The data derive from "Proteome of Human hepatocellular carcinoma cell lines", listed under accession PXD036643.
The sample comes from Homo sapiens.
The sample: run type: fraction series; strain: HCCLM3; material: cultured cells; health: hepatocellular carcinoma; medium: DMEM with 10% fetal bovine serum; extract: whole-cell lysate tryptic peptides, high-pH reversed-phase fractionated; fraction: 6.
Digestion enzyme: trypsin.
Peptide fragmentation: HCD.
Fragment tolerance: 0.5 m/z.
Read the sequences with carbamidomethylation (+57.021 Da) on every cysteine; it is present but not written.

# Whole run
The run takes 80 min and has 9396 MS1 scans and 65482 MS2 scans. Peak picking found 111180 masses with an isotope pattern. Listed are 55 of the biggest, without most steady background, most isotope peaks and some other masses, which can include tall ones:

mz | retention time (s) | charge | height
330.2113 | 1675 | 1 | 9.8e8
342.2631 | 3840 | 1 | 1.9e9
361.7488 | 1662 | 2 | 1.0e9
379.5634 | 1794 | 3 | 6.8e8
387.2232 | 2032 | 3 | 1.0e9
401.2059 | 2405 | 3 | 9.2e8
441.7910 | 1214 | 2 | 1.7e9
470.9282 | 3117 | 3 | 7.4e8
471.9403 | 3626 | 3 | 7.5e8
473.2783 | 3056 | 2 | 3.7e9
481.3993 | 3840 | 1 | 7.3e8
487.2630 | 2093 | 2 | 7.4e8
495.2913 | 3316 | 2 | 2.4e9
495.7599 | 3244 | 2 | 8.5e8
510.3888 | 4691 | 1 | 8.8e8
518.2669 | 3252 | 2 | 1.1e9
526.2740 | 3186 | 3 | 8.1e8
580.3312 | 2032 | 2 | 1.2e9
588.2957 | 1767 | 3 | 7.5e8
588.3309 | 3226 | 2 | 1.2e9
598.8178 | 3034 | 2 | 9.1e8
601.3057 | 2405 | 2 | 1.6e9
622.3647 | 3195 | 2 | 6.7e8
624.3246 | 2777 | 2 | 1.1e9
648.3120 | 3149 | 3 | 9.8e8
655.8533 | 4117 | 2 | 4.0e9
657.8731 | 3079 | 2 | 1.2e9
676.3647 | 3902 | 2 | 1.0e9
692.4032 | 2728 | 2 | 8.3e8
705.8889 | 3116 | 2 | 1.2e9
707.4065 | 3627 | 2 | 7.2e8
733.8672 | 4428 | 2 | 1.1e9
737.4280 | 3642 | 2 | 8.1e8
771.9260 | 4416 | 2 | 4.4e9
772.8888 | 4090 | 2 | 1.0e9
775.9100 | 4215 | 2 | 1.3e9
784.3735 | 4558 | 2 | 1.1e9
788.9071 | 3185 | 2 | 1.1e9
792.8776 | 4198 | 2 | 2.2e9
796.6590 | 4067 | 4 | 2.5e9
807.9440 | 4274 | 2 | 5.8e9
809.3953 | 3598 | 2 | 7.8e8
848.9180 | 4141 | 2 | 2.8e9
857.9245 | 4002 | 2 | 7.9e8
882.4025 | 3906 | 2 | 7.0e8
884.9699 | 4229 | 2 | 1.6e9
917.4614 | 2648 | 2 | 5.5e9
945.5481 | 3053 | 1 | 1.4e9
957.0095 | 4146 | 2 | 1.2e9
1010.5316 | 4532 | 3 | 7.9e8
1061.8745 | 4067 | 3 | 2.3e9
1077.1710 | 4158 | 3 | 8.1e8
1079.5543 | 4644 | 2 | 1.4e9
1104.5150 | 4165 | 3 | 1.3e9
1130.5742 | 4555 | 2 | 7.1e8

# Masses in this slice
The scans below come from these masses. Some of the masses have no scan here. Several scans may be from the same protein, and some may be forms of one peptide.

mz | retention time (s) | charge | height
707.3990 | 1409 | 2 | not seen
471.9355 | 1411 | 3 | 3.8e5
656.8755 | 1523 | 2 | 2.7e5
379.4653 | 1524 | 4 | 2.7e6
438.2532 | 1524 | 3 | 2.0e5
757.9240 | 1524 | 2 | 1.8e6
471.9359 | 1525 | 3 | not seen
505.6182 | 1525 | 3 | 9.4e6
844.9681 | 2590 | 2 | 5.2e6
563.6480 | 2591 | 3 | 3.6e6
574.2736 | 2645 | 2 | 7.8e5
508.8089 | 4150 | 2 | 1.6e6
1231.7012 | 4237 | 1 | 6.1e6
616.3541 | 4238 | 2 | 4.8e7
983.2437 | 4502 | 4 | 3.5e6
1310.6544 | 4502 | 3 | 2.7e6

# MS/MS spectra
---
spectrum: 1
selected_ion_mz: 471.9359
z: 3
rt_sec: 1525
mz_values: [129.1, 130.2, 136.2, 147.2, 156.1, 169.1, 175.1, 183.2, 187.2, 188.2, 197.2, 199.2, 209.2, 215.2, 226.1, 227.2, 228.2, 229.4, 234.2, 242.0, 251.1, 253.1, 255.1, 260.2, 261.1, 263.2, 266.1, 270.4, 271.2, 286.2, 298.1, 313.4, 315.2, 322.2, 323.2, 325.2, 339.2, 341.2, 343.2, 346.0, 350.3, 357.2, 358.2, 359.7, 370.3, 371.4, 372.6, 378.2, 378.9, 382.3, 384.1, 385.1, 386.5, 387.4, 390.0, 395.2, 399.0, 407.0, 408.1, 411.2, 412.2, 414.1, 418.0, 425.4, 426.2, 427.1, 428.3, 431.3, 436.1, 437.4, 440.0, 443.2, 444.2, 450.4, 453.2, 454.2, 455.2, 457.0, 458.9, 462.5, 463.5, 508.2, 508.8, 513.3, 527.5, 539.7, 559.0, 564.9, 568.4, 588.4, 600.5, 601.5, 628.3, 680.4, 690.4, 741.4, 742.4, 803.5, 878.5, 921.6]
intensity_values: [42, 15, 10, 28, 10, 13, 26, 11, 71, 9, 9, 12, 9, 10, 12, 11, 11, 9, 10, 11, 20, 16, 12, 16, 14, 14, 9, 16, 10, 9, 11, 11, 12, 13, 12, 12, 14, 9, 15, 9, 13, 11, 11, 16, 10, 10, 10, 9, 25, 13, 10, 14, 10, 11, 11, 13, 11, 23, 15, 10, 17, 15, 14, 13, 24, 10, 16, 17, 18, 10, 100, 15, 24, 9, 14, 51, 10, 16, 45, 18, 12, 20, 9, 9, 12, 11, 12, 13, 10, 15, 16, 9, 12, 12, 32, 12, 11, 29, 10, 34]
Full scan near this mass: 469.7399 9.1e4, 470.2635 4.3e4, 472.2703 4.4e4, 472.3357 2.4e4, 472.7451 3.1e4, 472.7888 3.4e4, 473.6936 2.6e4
What it could be:
- TLALHHLSSGHLK, high
Fragment annotation:
mz,ion
147.2,y_1
260.2,y_2
454.2,y_4
628.3,y_6
741.4,y_7
878.5,y_8
440.0,y_8^2
564.9,y_10^2
600.5,y_11^2
215.2,b_2
286.2,b_3
437.4,b_8^2
129.1,y_1-H2O
187.2,a_2
455.2,y_4 13C

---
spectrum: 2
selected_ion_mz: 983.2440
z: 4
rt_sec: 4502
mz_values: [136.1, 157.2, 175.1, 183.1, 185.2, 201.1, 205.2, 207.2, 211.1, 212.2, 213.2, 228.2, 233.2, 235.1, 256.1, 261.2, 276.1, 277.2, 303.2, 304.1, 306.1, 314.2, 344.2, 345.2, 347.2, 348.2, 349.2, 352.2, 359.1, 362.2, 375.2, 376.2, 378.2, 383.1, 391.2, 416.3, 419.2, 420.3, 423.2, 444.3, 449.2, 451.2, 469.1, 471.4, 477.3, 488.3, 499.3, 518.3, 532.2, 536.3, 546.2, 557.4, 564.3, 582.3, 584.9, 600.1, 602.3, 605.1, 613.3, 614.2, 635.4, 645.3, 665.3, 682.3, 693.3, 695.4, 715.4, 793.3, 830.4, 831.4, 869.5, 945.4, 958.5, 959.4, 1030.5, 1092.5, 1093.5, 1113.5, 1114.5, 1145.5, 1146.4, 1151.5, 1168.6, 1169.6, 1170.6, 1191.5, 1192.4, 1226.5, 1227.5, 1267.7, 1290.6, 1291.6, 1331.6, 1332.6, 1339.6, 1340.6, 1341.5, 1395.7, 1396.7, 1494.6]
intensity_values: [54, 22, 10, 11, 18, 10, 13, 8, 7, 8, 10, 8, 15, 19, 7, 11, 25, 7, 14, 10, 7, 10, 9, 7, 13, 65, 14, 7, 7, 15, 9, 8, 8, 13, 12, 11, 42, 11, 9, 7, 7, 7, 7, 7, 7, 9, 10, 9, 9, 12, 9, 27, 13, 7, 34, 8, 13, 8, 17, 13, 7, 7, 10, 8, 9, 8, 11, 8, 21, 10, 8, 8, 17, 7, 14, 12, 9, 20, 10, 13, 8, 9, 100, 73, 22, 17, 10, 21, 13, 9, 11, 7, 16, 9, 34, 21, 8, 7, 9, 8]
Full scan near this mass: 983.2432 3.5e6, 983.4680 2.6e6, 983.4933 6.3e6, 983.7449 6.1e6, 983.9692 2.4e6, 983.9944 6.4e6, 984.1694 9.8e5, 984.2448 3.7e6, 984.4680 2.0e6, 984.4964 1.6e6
What it could be:
- ALYAIPGLDYVSHEDILPYTSTDQVPIQHELFER, fairly high
Fragment annotation:
mz,ion
175.1,y_1
304.1,y_2
451.2,y_3
564.3,y_4
693.3,y_5
347.2,y_5^2
830.4,y_6
958.5,y_7
536.3,y_8^2
1168.6,y_9
584.9,y_9^2
1267.7,y_10
1395.7,y_11
1030.5,y_17^2
185.2,b_2
348.2,b_3
419.2,b_4
532.2,b_5
391.2,a_4
157.2,a_2 or y_1-H2O
1151.5,y_9-NH3 or b_21-H2O^2
136.1,immonium Y
420.3,b_4 13C
831.4,y_6 13C
959.4,y_7 13C
1169.6,y_9 13C

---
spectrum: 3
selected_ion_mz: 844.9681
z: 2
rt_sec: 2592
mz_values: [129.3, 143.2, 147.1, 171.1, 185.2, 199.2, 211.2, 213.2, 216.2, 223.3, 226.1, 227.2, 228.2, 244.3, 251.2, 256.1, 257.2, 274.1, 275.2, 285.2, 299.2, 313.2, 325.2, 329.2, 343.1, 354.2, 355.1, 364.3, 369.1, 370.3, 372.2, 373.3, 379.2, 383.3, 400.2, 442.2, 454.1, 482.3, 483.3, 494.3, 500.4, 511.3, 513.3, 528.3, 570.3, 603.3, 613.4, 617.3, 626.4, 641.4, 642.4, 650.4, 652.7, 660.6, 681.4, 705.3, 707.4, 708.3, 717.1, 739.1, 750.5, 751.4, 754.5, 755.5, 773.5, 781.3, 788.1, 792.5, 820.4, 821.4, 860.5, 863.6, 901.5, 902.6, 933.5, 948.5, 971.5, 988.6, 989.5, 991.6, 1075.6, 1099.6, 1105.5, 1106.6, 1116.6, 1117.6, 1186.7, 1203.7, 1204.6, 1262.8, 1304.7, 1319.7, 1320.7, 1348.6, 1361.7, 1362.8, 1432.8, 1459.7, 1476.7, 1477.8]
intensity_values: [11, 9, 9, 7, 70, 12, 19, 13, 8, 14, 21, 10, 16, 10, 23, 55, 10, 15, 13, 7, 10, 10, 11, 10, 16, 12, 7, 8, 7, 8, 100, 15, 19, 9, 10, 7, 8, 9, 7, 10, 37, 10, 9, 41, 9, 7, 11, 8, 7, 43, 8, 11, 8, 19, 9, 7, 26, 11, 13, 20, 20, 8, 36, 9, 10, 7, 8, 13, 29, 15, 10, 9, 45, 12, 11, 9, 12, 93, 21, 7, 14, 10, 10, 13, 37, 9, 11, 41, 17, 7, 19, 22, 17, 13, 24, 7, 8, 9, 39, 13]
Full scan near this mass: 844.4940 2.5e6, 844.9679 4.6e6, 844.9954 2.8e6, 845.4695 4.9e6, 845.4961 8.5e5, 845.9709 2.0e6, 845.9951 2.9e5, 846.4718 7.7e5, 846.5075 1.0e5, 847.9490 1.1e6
What it could be:
- LVN[Deamidated]GTSQSFIIRPQK, fairly high
Fragment annotation:
mz,ion
147.1,y_1
275.2,y_2
372.2,y_3
528.3,y_4
641.4,y_5
754.5,y_6
901.5,y_7
988.6,y_8
1116.6,y_9
1203.7,y_10
1304.7,y_11
1361.7,y_12
681.4,y_12^2
1476.7,y_13
739.1,y_13^2
213.2,b_2
354.2,y_3-H2O
511.3,y_4-NH3
971.5,y_8-NH3
1099.6,y_9-NH3
1459.7,y_13-NH3
185.2,a_2
373.3,y_3 13C
642.4,y_5 13C
755.5,y_6 13C
902.6,y_7 13C
989.5,y_8 13C
1117.6,y_9 13C
1204.6,y_10 13C
1362.8,y_12 13C
1477.8,y_13 13C

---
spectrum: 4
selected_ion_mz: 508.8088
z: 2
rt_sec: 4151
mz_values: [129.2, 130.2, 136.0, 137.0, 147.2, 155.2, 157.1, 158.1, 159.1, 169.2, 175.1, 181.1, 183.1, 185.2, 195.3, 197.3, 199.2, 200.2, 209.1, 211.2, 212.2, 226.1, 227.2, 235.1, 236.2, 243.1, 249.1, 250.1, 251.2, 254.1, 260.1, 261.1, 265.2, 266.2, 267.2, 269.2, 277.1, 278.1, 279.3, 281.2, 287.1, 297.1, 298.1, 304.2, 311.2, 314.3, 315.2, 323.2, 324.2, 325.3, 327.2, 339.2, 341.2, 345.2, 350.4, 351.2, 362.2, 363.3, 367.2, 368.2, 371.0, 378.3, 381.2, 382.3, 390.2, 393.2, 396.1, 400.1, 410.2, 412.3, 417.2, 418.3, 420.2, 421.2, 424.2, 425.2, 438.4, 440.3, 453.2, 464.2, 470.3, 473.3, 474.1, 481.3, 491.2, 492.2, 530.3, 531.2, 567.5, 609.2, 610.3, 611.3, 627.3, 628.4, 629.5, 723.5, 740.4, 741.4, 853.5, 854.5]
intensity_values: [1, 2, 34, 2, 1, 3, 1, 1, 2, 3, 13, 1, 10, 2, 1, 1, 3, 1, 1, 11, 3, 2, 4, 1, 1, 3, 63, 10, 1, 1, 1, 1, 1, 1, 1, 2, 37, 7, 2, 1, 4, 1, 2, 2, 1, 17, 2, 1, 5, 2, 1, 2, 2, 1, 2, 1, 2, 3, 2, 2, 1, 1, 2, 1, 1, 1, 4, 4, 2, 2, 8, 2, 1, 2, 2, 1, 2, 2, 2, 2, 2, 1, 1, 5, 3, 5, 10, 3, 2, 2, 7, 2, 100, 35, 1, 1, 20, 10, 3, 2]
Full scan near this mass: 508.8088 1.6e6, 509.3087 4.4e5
What it could be:
- YLIPLLER, high
Fragment annotation:
mz,ion
175.1,y_1
304.2,y_2
417.2,y_3
530.3,y_4
627.3,y_5
314.3,y_5^2
740.4,y_6
853.5,y_7
277.1,b_2
287.1,y_2-NH3
400.1,y_3-NH3
610.3,y_5-NH3
249.1,a_2
362.2,a_3
418.3,y_3 13C
531.2,y_4 13C
611.3,y_5-NH3 13C
628.4,y_5 13C
741.4,y_6 13C
854.5,y_7 13C

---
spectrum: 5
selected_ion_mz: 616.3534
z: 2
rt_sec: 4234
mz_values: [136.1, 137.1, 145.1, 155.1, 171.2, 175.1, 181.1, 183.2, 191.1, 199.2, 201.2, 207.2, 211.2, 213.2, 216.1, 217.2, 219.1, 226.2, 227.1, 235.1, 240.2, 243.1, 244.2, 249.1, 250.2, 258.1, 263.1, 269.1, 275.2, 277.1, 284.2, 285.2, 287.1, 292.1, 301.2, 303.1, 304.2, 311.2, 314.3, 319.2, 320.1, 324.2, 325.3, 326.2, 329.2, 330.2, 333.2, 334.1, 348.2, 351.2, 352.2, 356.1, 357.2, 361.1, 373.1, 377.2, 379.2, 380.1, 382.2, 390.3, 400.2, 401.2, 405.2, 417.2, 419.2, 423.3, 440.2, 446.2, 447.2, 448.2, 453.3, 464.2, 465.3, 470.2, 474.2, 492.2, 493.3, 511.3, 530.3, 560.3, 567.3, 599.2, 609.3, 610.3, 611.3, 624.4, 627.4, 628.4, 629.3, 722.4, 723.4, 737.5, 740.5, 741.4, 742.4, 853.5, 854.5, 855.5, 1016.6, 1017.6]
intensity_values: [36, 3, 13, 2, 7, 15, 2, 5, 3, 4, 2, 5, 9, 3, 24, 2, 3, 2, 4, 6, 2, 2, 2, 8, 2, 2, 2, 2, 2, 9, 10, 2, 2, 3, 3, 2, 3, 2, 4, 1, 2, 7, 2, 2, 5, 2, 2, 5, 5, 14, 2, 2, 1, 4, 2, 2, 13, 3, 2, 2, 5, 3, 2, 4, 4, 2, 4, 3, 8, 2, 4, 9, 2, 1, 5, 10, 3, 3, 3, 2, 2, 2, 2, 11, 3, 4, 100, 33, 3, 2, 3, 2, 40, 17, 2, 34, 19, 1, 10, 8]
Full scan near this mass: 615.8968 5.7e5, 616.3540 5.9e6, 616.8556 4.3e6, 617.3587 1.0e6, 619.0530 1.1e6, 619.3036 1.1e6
Against scan 4, the neutral mass is about 215.09 Da heavier. Recurring here: scan 4's y_1, y_2, y_3, y_4, y_5, y_5^2, y_6 and y_7. Moved by the same mass: scan 4's b_2 to 492.2 (b_5 here).
What it could be:
- SGAYLIPLLER, high
Fragment annotation:
mz,ion
175.1,y_1
304.2,y_2
417.2,y_3
530.3,y_4
627.4,y_5
314.3,y_5^2
740.5,y_6
853.5,y_7
1016.6,y_8
145.1,b_2
216.1,b_3
379.2,b_4
492.2,b_5
287.1,y_2-NH3
400.2,y_3-NH3
610.3,y_5-NH3
723.4,y_6-NH3
361.1,b_4-H2O
474.2,b_5-H2O
351.2,a_4
464.2,a_5
136.1,immonium Y
380.1,b_4 13C
493.3,b_5 13C
611.3,y_5-NH3 13C
628.4,y_5 13C
741.4,y_6 13C
854.5,y_7 13C
1017.6,y_8 13C

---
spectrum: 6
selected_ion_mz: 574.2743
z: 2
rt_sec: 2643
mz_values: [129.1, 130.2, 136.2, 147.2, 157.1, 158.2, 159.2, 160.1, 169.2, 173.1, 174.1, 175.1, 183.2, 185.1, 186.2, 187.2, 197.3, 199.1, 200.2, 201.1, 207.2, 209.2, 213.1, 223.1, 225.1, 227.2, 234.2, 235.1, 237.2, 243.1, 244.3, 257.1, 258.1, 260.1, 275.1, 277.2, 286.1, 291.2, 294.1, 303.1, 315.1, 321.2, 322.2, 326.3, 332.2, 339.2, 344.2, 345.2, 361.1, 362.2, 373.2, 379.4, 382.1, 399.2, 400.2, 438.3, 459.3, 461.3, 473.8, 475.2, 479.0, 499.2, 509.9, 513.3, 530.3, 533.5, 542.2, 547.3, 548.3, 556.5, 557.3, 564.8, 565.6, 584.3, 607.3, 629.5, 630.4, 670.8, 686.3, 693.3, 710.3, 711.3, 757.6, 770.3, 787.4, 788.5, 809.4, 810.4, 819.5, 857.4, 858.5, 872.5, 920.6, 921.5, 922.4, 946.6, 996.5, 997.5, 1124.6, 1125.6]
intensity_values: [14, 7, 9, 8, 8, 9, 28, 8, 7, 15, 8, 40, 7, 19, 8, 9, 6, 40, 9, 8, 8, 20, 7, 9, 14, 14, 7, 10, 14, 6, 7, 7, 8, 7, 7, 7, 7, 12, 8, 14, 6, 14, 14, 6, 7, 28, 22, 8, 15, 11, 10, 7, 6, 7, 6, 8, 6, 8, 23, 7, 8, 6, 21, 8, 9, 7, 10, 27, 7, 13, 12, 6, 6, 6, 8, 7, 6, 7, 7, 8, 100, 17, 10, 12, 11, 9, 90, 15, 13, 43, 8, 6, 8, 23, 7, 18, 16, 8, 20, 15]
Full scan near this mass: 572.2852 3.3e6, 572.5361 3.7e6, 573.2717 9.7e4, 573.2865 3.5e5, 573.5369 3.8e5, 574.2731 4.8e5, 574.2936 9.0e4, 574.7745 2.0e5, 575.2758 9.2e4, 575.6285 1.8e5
What it could be:
- NSHVYWWR, high
Fragment annotation:
mz,ion
175.1,y_1
361.1,y_2
547.3,y_3
710.3,y_4
809.4,y_5
946.6,y_6
473.8,y_6^2
339.2,b_3
438.3,b_4
787.4,b_6
157.1,y_1-H2O
344.2,y_2-NH3
693.3,y_4-NH3
185.1,b_2-NH3
321.2,b_3-H2O
584.3,b_5-NH3
770.3,b_6-NH3
136.2,immonium Y
159.2,immonium W
548.3,y_3 13C
711.3,y_4 13C
810.4,y_5 13C

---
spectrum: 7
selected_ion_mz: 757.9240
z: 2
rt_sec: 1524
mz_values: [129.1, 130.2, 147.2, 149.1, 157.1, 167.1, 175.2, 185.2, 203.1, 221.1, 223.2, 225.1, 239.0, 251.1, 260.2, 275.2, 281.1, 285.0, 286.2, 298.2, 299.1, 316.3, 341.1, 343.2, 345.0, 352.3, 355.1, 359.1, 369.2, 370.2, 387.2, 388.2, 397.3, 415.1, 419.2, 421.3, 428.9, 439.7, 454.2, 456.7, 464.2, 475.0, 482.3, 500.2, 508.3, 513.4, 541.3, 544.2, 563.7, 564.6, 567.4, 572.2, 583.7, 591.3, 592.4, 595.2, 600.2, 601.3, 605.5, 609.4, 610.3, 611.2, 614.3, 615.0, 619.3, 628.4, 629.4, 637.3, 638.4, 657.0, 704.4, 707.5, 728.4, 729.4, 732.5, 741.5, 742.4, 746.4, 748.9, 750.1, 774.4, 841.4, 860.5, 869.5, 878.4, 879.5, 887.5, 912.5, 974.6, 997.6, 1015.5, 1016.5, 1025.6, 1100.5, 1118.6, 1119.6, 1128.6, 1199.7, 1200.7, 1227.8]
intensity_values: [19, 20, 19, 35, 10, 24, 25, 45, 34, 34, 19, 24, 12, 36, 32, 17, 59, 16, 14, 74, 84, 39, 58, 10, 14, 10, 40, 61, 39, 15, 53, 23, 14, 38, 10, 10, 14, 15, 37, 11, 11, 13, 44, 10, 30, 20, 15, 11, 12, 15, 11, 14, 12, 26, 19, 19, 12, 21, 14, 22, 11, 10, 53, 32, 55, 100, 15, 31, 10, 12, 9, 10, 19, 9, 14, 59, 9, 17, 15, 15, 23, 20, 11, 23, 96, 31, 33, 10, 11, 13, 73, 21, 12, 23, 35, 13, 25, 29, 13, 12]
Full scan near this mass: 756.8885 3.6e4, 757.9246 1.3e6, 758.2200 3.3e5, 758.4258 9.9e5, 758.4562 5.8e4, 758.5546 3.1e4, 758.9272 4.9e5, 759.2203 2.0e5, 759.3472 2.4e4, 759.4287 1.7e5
Compared with scan 1, the neutral mass is about 101.05 Da heavier. Recurring here: scan 1's y_1, y_2, y_4, y_6, y_7 and y_8. Moved by the same mass: that scan's b_2 to 316.3 (b_3 here), b_3 to 387.2 (b_4 here).
What it could be:
- TTLALHHLSSGHLK, high
Fragment annotation:
mz,ion
147.2,y_1
260.2,y_2
397.3,y_3
454.2,y_4
541.3,y_5
628.4,y_6
741.5,y_7
878.4,y_8
1015.5,y_9
508.3,y_9^2
1128.6,y_10
1199.7,y_11
657.0,y_12^2
707.5,y_13^2
203.1,b_2
316.3,b_3
387.2,b_4
500.2,b_5
637.3,b_6
774.4,b_7
887.5,b_8
974.6,b_9
1118.6,b_11
129.1,y_1-H2O
298.2,b_3-H2O
369.2,b_4-H2O
482.3,b_5-H2O
619.3,b_6-H2O
869.5,b_8-H2O
1100.5,b_11-H2O
175.2,a_2
609.4,a_6
748.9,precursor-H2O^2
629.4,y_6 13C
638.4,b_6 13C
742.4,y_7 13C
879.5,y_8 13C
1016.5,y_9 13C
1119.6,b_11 13C
1200.7,y_11 13C

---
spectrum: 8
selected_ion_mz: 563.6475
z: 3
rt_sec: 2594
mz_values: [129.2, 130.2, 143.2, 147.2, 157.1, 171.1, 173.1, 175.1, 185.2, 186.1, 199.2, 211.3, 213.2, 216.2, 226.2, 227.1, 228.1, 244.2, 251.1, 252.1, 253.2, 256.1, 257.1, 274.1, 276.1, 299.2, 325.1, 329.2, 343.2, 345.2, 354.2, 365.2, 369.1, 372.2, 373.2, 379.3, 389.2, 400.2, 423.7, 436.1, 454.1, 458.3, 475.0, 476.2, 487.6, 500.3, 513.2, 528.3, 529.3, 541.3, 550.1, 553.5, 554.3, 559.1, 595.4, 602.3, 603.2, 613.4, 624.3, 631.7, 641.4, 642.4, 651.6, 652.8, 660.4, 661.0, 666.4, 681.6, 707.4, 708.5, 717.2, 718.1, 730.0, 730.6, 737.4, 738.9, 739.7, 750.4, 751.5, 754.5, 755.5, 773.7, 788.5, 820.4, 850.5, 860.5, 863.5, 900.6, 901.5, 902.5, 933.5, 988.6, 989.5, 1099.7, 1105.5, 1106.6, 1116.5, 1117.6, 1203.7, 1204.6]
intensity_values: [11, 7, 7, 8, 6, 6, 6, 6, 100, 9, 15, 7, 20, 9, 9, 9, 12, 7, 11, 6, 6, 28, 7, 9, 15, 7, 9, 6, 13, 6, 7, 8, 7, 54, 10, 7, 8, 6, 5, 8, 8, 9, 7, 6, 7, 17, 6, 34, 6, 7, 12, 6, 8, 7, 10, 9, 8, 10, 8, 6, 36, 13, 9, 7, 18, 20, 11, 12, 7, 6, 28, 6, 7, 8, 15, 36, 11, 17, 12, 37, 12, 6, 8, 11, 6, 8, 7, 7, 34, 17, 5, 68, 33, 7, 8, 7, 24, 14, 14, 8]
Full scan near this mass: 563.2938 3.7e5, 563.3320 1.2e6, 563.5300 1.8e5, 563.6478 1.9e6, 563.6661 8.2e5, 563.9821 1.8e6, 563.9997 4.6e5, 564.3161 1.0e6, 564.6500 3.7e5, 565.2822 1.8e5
The same neutral mass as scan 3, at another charge and at about the same time. Shared peaks include that scan's y_5, y_6, y_7, y_8, y_9, y_10, y_12^2 and y_13^2.
What it could be:
- LVN[Deamidated]GTSQSFIIRPQK, high
Fragment annotation:
mz,ion
147.2,y_1
372.2,y_3
528.3,y_4
641.4,y_5
754.5,y_6
901.5,y_7
988.6,y_8
1116.5,y_9
1203.7,y_10
602.3,y_10^2
681.6,y_12^2
738.9,y_13^2
213.2,b_2
354.2,y_3-H2O
737.4,y_6-NH3
185.2,a_2
373.2,y_3 13C
529.3,y_4 13C
642.4,y_5 13C
755.5,y_6 13C
902.5,y_7 13C
989.5,y_8 13C
1117.6,y_9 13C
1204.6,y_10 13C

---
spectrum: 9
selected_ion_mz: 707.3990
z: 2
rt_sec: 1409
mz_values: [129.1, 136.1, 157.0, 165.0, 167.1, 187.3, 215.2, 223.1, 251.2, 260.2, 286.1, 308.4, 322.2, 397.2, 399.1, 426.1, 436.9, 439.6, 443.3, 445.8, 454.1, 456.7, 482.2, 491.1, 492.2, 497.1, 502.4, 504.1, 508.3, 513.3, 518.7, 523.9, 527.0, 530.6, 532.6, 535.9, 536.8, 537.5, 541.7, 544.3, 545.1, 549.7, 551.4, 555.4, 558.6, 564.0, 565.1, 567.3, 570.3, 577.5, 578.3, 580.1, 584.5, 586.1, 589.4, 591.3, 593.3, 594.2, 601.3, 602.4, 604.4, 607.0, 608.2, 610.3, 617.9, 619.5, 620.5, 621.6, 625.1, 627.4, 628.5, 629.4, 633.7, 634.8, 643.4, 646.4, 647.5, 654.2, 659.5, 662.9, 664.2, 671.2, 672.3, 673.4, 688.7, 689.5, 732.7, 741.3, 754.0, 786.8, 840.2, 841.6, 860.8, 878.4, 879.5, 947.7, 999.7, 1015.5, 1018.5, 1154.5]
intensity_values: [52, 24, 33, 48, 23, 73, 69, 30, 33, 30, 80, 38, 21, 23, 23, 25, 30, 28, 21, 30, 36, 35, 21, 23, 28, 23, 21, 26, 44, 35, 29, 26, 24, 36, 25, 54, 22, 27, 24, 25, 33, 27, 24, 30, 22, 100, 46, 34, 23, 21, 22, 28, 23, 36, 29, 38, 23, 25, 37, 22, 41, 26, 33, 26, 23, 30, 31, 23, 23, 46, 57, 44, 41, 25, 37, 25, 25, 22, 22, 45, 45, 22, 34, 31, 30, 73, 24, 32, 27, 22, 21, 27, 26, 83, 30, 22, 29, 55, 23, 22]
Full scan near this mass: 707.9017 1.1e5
Same neutral mass as scan 1, at another charge, but 2 min earlier. The peaks in common include scan 1's b_2, b_3, y_2, y_4, y_6, y_7 and y_8.
What it could be:
- TLALHHLSSGHLK, high
Fragment annotation:
mz,ion
260.2,y_2
397.2,y_3
454.1,y_4
628.5,y_6
741.3,y_7
878.4,y_8
1015.5,y_9
215.2,b_2
286.1,b_3
399.1,b_4
1154.5,b_11
129.1,y_1-H2O
610.3,y_6-H2O
187.3,a_2
508.3,y_9^2 or a_5
879.5,y_8 13C

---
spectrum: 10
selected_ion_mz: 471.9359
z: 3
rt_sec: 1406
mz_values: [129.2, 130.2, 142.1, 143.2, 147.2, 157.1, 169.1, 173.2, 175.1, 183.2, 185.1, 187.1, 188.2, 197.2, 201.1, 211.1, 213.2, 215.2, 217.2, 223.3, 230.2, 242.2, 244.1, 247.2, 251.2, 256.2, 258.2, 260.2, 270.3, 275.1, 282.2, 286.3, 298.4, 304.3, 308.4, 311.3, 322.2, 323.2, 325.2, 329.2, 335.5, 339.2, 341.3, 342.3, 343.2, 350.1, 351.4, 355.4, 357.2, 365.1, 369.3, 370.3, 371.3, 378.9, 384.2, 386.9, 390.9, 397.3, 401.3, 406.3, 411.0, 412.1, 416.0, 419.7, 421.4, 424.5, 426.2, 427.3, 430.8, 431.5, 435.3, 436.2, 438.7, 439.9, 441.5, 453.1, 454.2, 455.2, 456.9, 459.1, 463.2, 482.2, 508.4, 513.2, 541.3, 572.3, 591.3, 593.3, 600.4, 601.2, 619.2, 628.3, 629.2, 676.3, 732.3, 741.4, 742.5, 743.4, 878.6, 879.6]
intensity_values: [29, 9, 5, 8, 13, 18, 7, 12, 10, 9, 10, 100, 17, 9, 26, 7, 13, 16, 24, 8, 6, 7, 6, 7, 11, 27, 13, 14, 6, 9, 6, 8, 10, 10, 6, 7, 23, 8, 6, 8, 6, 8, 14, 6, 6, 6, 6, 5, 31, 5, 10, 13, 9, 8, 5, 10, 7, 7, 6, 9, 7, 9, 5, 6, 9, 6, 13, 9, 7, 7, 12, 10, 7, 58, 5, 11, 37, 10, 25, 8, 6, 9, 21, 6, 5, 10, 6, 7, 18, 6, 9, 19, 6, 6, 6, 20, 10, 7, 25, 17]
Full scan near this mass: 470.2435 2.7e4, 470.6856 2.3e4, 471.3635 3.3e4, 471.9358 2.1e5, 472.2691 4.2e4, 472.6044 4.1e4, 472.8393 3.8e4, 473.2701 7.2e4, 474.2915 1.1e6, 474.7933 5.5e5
Same precursor as scan 1, but 2 min earlier. The peaks in common include that scan's y_1, y_2, y_4, y_6, y_7, y_8, y_8^2 and y_11^2.
What it could be:
- TLALHHLSSGHLK, high
Fragment annotation:
mz,ion
147.2,y_1
260.2,y_2
397.3,y_3
454.2,y_4
541.3,y_5
628.3,y_6
741.4,y_7
878.6,y_8
439.9,y_8^2
600.4,y_11^2
286.3,b_3
197.2,b_2-H2O
187.1,a_2
258.2,a_3
508.4,y_9^2 or a_5
455.2,y_4 13C
629.2,y_6 13C
742.5,y_7 13C
879.6,y_8 13C

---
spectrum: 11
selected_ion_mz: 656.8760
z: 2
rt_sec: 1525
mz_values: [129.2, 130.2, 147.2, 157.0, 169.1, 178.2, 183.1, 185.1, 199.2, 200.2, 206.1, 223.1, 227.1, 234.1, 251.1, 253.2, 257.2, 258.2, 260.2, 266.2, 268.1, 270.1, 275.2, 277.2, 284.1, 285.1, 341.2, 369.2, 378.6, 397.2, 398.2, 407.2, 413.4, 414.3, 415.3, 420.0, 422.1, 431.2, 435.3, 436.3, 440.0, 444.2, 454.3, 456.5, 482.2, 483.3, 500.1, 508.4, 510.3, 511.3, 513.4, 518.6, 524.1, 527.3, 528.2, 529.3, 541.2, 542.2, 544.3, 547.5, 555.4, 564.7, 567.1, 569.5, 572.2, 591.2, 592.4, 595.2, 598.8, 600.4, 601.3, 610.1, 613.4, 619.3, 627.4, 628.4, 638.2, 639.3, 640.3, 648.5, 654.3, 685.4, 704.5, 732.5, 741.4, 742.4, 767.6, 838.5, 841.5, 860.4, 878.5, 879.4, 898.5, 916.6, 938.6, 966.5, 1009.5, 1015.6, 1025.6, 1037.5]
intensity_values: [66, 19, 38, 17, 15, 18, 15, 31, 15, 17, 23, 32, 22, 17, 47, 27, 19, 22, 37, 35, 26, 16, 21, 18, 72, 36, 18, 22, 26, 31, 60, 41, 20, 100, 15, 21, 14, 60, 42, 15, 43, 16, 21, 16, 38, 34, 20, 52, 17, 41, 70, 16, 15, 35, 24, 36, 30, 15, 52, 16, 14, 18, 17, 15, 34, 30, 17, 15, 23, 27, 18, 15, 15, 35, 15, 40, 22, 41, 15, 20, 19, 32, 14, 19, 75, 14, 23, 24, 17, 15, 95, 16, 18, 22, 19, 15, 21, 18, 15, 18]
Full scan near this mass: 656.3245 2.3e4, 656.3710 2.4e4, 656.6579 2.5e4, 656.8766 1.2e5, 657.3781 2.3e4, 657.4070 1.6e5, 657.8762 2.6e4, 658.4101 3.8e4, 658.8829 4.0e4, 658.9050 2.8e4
Relative to scan 9, this peptide measures about 101.05 Da lighter. The peaks in common include scan 9's y_2, y_3, y_4, y_6, y_7, y_8 and y_9. Shifted by that mass: scan 9's b_3 to 185.1 (b_2 here).
What it could be:
- LALHHLSSGHLK, high
Fragment annotation:
mz,ion
147.2,y_1
260.2,y_2
397.2,y_3
454.3,y_4
628.4,y_6
741.4,y_7
878.5,y_8
440.0,y_8^2
1015.6,y_9
508.4,y_9^2
600.4,y_11^2
185.1,b_2
435.3,b_4
572.2,b_5
685.4,b_6
916.6,b_9
129.2,y_1-H2O
841.5,b_8-H2O
898.5,b_9-H2O
544.3,a_5
742.4,y_7 13C
879.4,y_8 13C

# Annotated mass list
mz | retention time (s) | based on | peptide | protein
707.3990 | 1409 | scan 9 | TLALHHLSSGHLK | EMC1
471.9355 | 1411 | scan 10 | TLALHHLSSGHLK | EMC1
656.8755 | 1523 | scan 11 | LALHHLSSGHLK | EMC1
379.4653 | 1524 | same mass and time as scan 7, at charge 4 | TTLALHHLSSGHLK | EMC1
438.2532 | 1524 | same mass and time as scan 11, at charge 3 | LALHHLSSGHLK | EMC1
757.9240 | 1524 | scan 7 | TTLALHHLSSGHLK | EMC1
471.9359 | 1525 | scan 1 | TLALHHLSSGHLK | EMC1
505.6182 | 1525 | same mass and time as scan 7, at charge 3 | TTLALHHLSSGHLK | EMC1
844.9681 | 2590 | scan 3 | LVN[Deamidated]GTSQSFIIRPQK | PTK2
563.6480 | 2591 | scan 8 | LVN[Deamidated]GTSQSFIIRPQK | PTK2
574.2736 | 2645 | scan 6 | NSHVYWWR | POLDIP2
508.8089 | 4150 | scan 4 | YLIPLLER | DDX6
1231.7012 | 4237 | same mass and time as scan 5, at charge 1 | SGAYLIPLLER | DDX6
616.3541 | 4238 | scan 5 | SGAYLIPLLER | DDX6
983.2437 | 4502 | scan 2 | ALYAIPGLDYVSHEDILPYTSTDQVPIQHELFER | POLDIP2
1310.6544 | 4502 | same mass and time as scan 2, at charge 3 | ALYAIPGLDYVSHEDILPYTSTDQVPIQHELFER | POLDIP2

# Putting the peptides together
- Scans 1, 7, 9, 10 and 11: 3 peptides of ER membrane protein complex subunit 1 (EMC1, Q8N766). These scans cover residues 149-162 of its 993 residues.
- Scans 2 and 6: 2 peptides of Polymerase delta-interacting protein 2 (POLDIP2, Q9Y2S7). These scans cover residues 166-199 and 257-264 of its 368 residues.
- Scans 4 and 5: 2 peptides of Probable ATP-dependent RNA helicase DDX6 (DDX6, P26196). These scans cover residues 147-157 of its 483 residues.